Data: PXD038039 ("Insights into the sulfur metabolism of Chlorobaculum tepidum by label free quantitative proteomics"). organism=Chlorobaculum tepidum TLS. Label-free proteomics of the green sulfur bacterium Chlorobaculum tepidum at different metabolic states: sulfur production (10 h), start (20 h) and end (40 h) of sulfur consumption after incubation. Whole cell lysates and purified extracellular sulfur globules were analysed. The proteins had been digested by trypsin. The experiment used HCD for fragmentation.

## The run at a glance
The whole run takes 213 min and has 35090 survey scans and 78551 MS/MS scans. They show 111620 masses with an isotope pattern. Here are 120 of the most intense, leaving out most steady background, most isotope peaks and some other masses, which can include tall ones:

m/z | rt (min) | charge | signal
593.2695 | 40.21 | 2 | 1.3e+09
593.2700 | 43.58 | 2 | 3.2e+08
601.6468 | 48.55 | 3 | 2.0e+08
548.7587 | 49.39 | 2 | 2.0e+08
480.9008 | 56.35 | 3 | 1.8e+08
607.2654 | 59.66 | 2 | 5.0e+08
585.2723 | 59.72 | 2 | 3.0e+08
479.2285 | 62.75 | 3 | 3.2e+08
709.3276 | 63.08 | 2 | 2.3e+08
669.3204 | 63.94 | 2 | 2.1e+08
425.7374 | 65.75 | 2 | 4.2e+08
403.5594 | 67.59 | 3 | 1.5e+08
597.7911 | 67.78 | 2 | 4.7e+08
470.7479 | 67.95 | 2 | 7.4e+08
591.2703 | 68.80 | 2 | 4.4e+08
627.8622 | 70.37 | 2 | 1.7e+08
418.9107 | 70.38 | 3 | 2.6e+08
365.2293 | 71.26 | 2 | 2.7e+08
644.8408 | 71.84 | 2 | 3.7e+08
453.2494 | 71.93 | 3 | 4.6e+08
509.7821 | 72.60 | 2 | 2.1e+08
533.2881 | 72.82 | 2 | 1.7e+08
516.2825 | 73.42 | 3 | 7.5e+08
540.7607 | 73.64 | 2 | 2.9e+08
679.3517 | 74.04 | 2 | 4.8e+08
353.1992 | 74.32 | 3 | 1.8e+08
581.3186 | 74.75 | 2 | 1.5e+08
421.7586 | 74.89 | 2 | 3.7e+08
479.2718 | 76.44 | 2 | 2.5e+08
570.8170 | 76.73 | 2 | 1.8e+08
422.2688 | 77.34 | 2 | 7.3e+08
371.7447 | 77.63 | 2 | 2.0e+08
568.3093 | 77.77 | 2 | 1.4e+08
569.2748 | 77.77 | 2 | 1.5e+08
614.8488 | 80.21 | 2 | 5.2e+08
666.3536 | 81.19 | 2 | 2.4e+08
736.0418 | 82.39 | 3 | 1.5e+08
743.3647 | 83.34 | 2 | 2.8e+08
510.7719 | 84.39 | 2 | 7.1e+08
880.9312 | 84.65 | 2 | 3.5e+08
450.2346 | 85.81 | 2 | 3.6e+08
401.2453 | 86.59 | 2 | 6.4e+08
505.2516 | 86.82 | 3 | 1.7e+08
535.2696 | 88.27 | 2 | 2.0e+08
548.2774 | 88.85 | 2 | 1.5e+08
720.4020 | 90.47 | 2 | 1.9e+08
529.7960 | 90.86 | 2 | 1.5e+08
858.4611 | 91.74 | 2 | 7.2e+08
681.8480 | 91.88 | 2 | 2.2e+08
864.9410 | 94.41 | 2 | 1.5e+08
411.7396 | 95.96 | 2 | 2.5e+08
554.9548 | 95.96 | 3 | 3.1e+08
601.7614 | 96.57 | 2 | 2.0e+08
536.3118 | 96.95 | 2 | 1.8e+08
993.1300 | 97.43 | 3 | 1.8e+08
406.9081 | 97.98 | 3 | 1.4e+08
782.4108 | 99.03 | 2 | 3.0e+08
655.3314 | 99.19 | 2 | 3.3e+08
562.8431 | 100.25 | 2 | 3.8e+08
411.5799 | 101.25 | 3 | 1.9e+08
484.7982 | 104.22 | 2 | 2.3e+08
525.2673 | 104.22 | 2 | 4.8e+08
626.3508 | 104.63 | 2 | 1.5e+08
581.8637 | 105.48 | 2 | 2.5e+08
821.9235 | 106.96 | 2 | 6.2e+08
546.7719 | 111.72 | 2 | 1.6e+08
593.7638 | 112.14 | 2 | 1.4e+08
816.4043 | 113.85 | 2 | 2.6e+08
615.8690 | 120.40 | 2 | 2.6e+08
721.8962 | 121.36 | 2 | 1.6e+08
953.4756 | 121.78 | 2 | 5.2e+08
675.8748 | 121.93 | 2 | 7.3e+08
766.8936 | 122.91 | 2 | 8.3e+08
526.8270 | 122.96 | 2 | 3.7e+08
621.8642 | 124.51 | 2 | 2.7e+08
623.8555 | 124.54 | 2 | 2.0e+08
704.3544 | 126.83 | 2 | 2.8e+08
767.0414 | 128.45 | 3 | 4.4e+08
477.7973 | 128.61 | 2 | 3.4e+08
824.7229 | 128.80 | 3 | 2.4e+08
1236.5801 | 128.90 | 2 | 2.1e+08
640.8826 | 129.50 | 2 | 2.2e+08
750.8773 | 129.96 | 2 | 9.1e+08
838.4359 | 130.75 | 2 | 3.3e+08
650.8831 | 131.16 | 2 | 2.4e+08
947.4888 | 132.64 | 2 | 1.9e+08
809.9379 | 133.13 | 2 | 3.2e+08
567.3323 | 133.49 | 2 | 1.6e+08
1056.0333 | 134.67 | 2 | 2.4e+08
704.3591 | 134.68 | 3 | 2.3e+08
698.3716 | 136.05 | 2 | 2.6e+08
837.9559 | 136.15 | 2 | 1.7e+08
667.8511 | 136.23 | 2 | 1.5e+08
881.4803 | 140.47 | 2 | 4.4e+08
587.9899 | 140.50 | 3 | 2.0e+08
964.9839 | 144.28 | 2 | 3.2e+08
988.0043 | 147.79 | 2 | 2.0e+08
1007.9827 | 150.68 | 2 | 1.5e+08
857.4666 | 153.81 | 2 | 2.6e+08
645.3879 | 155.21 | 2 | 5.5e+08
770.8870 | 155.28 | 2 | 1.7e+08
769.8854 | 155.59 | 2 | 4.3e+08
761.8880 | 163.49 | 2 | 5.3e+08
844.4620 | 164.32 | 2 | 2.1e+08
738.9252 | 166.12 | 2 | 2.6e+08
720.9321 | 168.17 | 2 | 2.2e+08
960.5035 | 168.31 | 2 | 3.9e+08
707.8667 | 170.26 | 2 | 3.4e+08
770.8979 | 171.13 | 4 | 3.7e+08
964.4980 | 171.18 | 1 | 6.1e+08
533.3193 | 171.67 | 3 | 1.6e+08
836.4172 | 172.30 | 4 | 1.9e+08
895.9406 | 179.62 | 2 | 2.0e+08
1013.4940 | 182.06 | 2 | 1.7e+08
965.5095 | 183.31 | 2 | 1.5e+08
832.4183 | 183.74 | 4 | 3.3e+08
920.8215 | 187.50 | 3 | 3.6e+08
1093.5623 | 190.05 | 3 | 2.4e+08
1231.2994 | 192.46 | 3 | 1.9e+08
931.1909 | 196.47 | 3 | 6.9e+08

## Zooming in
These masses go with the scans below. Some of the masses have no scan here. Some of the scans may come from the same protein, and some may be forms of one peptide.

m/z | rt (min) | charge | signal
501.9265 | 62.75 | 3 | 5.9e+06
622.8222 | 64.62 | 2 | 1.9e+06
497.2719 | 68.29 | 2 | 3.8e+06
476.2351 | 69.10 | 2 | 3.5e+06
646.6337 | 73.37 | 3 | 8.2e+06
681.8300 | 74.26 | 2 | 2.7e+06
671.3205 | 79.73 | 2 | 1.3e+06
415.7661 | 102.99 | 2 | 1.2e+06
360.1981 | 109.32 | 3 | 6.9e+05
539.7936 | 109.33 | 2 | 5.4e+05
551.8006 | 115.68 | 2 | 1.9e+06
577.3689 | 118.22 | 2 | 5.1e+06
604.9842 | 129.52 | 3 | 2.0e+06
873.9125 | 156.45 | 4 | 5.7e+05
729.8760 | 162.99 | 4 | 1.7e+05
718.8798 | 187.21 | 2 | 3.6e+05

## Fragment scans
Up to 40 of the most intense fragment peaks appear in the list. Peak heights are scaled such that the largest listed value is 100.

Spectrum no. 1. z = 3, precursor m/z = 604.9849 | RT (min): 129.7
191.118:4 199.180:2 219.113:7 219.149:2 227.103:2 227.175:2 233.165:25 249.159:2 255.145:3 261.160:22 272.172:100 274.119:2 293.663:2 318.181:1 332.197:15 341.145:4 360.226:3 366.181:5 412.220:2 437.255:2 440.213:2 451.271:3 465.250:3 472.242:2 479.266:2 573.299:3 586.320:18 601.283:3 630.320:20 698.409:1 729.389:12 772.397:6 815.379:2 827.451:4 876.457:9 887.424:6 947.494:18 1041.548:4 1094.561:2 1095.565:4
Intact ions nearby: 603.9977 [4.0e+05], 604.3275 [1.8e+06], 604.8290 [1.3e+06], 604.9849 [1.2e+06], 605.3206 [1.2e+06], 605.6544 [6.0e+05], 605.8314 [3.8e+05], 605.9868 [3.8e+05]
Assigned peaks: 360.23 (y3), 586.32 (y5), 293.66 (y5^2), 772.40 (y6), 887.42 (y7), 227.18 (b2), 698.41 (b6), 827.45 (b7), 1041.55 (b9), 472.24 (y4-NH3), 199.18 (a2)
Candidates:
1. LLKDLDEVDWPENVK	90%
Protein: Leucine--tRNA ligase (leuS, Q8KBY2)
Probable second peptide in the scan: IFAFVGSVDPR (2+), giving 261.16 (b2), 272.17 (y2), 332.20 (b3), 479.27 (b4), 573.30 (y5), 630.32 (y6), 729.39 (y7), 876.46 (y8), 947.49 (y9), 1094.56 (y10)

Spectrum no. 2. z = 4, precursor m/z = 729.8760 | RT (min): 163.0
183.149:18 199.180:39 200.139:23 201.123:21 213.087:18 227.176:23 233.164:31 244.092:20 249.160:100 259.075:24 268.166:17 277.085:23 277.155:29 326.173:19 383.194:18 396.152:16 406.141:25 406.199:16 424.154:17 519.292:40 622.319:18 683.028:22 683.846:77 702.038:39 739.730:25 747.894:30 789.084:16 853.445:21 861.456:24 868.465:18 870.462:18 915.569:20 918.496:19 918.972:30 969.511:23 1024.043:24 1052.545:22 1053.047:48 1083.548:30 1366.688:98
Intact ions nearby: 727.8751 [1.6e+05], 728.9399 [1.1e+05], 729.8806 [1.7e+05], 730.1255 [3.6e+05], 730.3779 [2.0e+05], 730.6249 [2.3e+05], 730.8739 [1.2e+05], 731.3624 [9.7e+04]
Assigned peaks: 868.47 (y8), 969.51 (y9), 1083.55 (y10), 1366.69 (y12), 683.85 (y12^2), 747.89 (y13^2), 861.46 (y15^2), 918.97 (y16^2), 1024.04 (y18^2), 683.03 (y18^3), 1052.55 (y19^2), 702.04 (y19^3), 739.73 (y20^3), 277.16 (b2), 406.20 (b3), 249.16 (a2), 201.12 (internal IS), 244.09 (internal DQ), 259.08 (internal EM(ox)-H2O), 268.17 (internal LGP), 277.09 (internal EM(ox)), 326.17 (internal PLD), 383.19 (internal GPLD), 406.14 (internal EM(ox)F-H2O), 424.15 (internal EM(ox)F), 1053.05 (y19^2 iso1)
Candidates:
1. LYEM(ox)FLGPLDQVKPWNTHGIEGISR	99%
Protein: Leucine--tRNA ligase (leuS, Q8KBY2)

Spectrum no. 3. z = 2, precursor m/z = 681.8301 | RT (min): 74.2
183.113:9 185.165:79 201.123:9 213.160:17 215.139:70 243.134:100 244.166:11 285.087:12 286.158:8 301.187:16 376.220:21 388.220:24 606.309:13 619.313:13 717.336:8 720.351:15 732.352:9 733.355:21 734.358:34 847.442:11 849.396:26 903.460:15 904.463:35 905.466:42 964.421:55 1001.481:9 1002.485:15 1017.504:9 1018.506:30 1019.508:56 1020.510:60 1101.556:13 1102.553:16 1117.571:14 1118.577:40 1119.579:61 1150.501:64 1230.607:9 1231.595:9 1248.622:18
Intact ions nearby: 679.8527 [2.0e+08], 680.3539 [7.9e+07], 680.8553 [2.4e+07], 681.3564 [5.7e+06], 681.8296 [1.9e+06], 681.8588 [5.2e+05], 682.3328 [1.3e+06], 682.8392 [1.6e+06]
Assigned peaks: 376.22 (y3), 606.31 (y5), 720.35 (y6), 849.40 (y7), 964.42 (y8), 1150.50 (y9), 213.16 (b2), 185.17 (a2)
Candidates:
1. LVWDENTETQK	99%
Protein: Leucine--tRNA ligase (leuS, Q8KBY2)

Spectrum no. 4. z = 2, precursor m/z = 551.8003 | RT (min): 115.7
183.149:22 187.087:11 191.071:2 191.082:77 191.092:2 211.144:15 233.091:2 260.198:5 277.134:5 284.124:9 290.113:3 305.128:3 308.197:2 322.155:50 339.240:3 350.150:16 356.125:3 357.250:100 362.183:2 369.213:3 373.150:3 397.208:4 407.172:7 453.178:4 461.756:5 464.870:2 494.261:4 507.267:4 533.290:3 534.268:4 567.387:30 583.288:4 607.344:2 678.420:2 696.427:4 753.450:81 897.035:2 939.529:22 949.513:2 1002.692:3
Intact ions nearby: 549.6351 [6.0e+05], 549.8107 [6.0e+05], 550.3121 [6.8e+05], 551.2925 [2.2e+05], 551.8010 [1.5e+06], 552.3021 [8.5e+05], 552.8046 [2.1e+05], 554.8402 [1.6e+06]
Assigned peaks: 260.20 (y2), 357.25 (y3), 567.39 (y5), 696.43 (y6), 753.45 (y7), 939.53 (y8), 350.15 (b2), 407.17 (b3), 339.24 (y3-H2O), 678.42 (y6-H2O), 461.76 (y8-NH3^2), 322.16 (a2), 183.15 (internal PI-CO), 211.14 (internal PI), 284.12 (internal GEP), 308.20 (internal PIP), 373.15 (internal WGE), 397.21 (internal GEPI)
Candidates:
1. YWGEPIPIK	99%
Protein: Leucine--tRNA ligase (leuS, Q8KBY2)

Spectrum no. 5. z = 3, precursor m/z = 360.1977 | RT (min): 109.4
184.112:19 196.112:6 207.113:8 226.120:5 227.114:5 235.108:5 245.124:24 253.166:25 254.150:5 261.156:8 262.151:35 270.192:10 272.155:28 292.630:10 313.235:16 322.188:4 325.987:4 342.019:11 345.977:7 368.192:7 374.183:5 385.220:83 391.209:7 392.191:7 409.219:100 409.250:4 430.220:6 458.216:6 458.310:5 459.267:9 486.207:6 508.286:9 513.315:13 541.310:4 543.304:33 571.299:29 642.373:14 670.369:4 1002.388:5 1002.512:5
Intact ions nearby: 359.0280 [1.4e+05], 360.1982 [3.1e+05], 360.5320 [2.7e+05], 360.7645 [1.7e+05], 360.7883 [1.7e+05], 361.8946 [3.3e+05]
Assigned peaks: 262.15 (y2), 409.22 (y3), 508.29 (y4), 270.19 (b2), 385.22 (b3), 571.30 (b4), 670.37 (b5), 245.12 (y2-NH3), 391.21 (y3-H2O), 392.19 (y3-NH3), 253.17 (b2-NH3), 368.19 (b3-NH3), 543.30 (a4), 642.37 (a5), 207.11 (internal FS-CO), 235.11 (internal FS), 458.22 (internal RDW)
Candidates:
1. LRDWVFSR	99%
Protein: Leucine--tRNA ligase (leuS, Q8KBY2)

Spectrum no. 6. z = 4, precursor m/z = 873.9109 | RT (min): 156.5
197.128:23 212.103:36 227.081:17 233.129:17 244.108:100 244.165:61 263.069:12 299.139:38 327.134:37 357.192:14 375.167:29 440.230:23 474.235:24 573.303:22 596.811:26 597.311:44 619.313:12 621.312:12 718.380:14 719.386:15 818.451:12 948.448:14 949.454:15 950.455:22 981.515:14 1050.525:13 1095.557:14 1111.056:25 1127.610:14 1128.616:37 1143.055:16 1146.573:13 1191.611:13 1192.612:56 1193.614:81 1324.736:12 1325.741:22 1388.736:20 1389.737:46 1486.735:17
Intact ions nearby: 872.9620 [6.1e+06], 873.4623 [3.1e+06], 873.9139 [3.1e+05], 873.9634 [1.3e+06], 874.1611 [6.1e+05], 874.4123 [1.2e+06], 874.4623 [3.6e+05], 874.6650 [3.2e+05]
Assigned peaks: 621.31 (y5), 950.46 (y17^2), 1143.06 (y22^2), 327.13 (b2), 1050.53 (y10-CH4SO), 1486.74 (y14-CH4SO), 1111.06 (y22-CH4SO^2), 299.14 (a2)
Candidates:
1. YYVLDM(ox)FPYPSGSGLHVGHLEGYTATDIM(ox)AR	60%
Protein: Leucine--tRNA ligase (leuS, Q8KBY2), if the peptide is right
Probable second peptide in the scan: WGIPVPNYVVIM(ox)DPK (2+), giving 244.11 (b2), 244.17 (y2), 357.19 (b3), 619.31 (y5), 718.38 (y6), 1191.61 (y10)

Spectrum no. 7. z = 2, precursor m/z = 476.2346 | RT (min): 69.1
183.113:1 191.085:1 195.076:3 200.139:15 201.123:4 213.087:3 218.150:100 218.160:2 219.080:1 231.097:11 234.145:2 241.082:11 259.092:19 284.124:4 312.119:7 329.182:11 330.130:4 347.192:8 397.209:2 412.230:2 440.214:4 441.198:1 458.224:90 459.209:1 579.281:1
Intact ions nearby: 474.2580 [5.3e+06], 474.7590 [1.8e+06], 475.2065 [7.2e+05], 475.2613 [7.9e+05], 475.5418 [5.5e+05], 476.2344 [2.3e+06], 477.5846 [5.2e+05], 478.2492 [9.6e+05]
Assigned peaks: 234.15 (y2), 219.08 (b2), 191.09 (a2)
Candidates:
1. M(ox)AAWLESK	90%
Protein: Leucine--tRNA ligase (leuS, Q8KBY2)

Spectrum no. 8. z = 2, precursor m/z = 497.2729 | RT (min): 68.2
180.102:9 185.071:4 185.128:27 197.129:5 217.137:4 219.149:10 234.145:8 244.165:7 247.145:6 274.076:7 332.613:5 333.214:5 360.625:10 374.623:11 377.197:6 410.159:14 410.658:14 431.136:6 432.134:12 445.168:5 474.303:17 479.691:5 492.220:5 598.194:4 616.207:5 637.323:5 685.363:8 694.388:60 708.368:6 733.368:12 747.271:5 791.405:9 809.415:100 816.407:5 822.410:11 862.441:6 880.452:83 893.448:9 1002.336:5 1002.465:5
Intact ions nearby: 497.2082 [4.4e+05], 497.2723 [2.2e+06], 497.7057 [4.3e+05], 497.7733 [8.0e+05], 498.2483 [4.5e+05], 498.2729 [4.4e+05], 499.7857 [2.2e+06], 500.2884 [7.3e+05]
Assigned peaks: 474.30 (y4), 694.39 (y6), 809.42 (y7), 880.45 (y8), 185.13 (b2), 791.41 (y7-H2O), 862.44 (y8-H2O)
Candidates:
1. IADGYTVVR	99%
Protein: Leucine--tRNA ligase (leuS, Q8KBY2)

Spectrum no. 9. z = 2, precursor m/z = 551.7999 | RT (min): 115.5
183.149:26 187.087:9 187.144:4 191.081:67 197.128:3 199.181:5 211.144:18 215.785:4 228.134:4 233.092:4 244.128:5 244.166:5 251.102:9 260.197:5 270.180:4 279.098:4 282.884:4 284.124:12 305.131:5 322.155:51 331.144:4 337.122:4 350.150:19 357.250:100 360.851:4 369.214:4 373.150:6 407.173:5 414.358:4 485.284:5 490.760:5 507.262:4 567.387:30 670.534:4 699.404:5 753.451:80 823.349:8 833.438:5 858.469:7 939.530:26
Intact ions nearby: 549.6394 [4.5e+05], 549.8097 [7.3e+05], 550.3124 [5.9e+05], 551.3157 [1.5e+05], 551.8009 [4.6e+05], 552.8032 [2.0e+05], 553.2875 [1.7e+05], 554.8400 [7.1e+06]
Same precursor as scan 4 and at about the same time. The peaks in common include that scan's b2, b3, y2, y3, y5, y7 and y8.
Assigned peaks: 260.20 (y2), 357.25 (y3), 567.39 (y5), 753.45 (y7), 939.53 (y8), 350.15 (b2), 407.17 (b3), 322.16 (a2), 183.15 (internal PI-CO), 211.14 (internal PI), 284.12 (internal GEP), 373.15 (internal WGE)
Candidates:
1. YWGEPIPIK	99%
Protein: Leucine--tRNA ligase (leuS, Q8KBY2)

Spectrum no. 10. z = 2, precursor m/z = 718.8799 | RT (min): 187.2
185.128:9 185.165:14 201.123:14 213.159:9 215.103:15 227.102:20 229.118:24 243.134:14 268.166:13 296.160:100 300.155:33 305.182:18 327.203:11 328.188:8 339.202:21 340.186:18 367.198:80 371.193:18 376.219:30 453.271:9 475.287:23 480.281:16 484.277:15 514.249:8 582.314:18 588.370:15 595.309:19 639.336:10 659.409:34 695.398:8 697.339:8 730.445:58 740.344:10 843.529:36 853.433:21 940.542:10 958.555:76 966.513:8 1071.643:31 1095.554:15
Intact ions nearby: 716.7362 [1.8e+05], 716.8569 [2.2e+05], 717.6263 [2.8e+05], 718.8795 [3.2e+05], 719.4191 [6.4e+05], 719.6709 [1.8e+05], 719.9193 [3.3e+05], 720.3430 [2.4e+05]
Assigned peaks: 1095.55 (y9), 229.12 (b2), 453.27 (b4-NH3), 201.12 (a2)
Candidates:
1. EVIKSPHDVQER	60%
Protein: Leucine--tRNA ligase (leuS, Q8KBY2), if the peptide is right

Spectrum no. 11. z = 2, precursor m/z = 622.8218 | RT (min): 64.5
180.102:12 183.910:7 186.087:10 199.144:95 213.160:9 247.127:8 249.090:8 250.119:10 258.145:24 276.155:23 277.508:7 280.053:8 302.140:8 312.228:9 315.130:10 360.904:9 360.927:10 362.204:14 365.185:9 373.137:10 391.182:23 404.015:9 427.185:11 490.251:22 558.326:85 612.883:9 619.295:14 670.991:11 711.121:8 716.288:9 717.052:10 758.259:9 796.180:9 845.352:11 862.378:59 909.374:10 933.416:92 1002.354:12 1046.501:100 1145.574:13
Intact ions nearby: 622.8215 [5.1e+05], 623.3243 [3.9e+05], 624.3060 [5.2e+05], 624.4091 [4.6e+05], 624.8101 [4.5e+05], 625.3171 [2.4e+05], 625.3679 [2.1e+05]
Assigned peaks: 276.16 (y2), 391.18 (y3), 490.25 (y4), 619.30 (y5), 862.38 (y7), 933.42 (y8), 1046.50 (y9), 1145.57 (y10), 199.14 (b2), 312.23 (b3), 258.15 (y2-H2O), 845.35 (y7-NH3), 186.09 (internal AN), 213.16 (internal VL), 315.13 (internal ANE), 373.14 (internal NEE)
Candidates:
1. VVLANEEVDEK	99%
Protein: Leucine--tRNA ligase (leuS, Q8KBY2)

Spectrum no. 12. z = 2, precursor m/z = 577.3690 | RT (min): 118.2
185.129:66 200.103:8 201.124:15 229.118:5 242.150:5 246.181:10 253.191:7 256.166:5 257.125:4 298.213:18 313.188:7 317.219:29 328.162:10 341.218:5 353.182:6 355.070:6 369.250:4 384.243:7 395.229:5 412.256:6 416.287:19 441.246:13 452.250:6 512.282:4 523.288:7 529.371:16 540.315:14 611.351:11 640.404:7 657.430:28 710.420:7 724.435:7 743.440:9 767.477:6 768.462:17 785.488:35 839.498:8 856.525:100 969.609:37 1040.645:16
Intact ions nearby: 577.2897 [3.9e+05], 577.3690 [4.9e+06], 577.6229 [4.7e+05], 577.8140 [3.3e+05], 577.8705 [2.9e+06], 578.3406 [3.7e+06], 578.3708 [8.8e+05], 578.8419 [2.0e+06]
Assigned peaks: 246.18 (y2), 317.22 (y3), 416.29 (y4), 529.37 (y5), 657.43 (y6), 785.49 (y7), 856.53 (y8), 969.61 (y9), 1040.65 (y10), 185.13 (b2), 298.21 (b3), 369.25 (b4), 640.40 (y6-NH3), 768.46 (y7-NH3), 839.50 (y8-NH3), 200.10 (internal AQ), 242.15 (internal QL), 256.17 (internal AIA), 257.13 (internal QQ), 313.19 (internal IAQ), 328.16 (internal AQQ), 341.22 (internal QLV), 412.26 (internal QLVA), 441.25 (internal IAQQ)
Candidates:
1. LAIAQQLVAVK	99%
Protein: Leucine--tRNA ligase (leuS, Q8KBY2)

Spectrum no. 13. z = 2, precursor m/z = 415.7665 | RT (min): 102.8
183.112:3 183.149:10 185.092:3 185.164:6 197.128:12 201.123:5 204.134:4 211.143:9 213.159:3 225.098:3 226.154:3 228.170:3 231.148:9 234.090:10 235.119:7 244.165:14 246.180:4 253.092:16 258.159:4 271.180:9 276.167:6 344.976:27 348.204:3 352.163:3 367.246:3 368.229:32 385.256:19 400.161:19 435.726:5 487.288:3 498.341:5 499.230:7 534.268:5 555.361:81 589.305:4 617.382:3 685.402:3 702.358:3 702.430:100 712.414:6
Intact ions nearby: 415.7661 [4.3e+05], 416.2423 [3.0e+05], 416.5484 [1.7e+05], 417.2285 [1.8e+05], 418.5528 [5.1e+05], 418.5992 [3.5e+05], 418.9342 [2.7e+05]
Assigned peaks: 385.26 (y3), 498.34 (y4), 555.36 (y5), 702.43 (y6), 271.18 (y2-NH3), 367.25 (y3-H2O), 368.23 (y3-NH3), 685.40 (y6-NH3), 258.16 (b2-H2O), 183.15 (internal LP-CO), 211.14 (internal LP)
Candidates:
1. KFGLPIR	99%
Protein: Leucine--tRNA ligase (leuS, Q8KBY2)

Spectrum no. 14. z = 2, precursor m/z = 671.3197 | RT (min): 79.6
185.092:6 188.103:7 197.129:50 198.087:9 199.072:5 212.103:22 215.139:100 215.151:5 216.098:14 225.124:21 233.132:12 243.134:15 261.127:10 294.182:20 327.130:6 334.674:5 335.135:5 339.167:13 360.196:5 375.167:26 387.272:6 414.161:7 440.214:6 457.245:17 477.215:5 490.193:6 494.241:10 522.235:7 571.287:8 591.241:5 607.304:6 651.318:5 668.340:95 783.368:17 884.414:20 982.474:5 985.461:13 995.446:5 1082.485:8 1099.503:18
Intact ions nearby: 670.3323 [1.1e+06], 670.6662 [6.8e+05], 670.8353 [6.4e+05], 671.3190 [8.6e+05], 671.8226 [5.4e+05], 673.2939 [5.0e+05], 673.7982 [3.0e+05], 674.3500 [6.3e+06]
Assigned peaks: 294.18 (y2), 457.25 (y3), 571.29 (y4), 668.34 (y5), 334.67 (y5^2), 783.37 (y6), 884.41 (y7), 985.46 (y8), 1099.50 (y9), 243.13 (b2), 651.32 (y5-NH3), 1082.49 (y9-NH3), 225.12 (b2-H2O), 339.17 (b3-H2O), 440.21 (b4-H2O), 215.14 (a2), 188.10 (internal NT-CO), 198.09 (internal NT-H2O), 212.10 (internal PN), 216.10 (internal NT), 327.13 (internal DPN), 375.17 (internal PNY), 490.19 (internal DPNY), 522.24 (internal PNYF)
Candidates:
1. EINTTDPNYFK	99%
Protein: Leucine--tRNA ligase (leuS, Q8KBY2)

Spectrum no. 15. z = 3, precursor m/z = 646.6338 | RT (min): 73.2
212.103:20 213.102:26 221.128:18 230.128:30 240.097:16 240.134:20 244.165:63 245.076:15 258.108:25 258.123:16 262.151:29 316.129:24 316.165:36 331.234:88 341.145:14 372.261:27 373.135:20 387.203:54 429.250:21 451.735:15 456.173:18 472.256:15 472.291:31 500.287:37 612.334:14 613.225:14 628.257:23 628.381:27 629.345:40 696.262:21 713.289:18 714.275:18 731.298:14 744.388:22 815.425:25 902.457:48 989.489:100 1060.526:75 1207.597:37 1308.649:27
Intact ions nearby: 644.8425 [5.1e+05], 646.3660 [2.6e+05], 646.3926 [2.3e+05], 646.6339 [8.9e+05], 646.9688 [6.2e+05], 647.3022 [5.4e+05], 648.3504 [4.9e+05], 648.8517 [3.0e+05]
Assigned peaks: 244.17 (y2), 372.26 (y3), 744.39 (y6), 815.43 (y7), 902.46 (y8), 451.74 (y8^2), 989.49 (y9), 1060.53 (y10), 1207.60 (y11), 1308.65 (y12), 258.12 (b2), 731.30 (b6), 612.33 (y5-NH3), 613.23 (b5-NH3), 713.29 (b6-H2O), 714.28 (b6-NH3), 230.13 (a2), 240.10 (internal EQ-H2O), 245.08 (internal DE), 258.11 (internal EQ), 373.14 (internal DEQ)
Candidates:
1. WADEQTFASSADQEKPK	99%
Protein: Leucine--tRNA ligase (leuS, Q8KBY2)

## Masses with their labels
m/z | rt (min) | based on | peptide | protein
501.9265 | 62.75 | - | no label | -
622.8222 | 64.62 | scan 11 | VVLANEEVDEK | leuS
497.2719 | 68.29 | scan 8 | IADGYTVVR | leuS
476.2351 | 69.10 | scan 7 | M(ox)AAWLESK | leuS
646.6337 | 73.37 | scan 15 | WADEQTFASSADQEKPK | leuS
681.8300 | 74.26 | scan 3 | LVWDENTETQK | leuS
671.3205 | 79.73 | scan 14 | EINTTDPNYFK | leuS
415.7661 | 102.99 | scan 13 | KFGLPIR | leuS
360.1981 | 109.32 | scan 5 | LRDWVFSR | leuS
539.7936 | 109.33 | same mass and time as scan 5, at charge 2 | LRDWVFSR | leuS
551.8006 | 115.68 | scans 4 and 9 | YWGEPIPIK | leuS
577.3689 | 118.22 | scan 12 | LAIAQQLVAVK | leuS
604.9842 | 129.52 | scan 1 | LLKDLDEVDWPENVK | leuS
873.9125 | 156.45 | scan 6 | YYVLDM(ox)FPYPSGSGLHVGHLEGYTATDIM(ox)AR (uncertain) | leuS, if the peptide is right
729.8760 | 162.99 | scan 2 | LYEM(ox)FLGPLDQVKPWNTHGIEGISR | leuS
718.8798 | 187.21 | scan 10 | EVIKSPHDVQER (uncertain) | leuS, if the peptide is right

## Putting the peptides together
- Scans 1, 2, 3, 4, 5, 7, 8, 9, 11, 12, 13, 14 and 15: 12 peptides of Leucine--tRNA ligase (leuS, Q8KBY2). These scans cover residues 16-32, 123-133, 163-182, 199-213, 267-277, 349-355, 398-405, 416-423, 426-434, 601-625 and 633-643 of its 807 residues. Scans 6 and 10 may belong here too.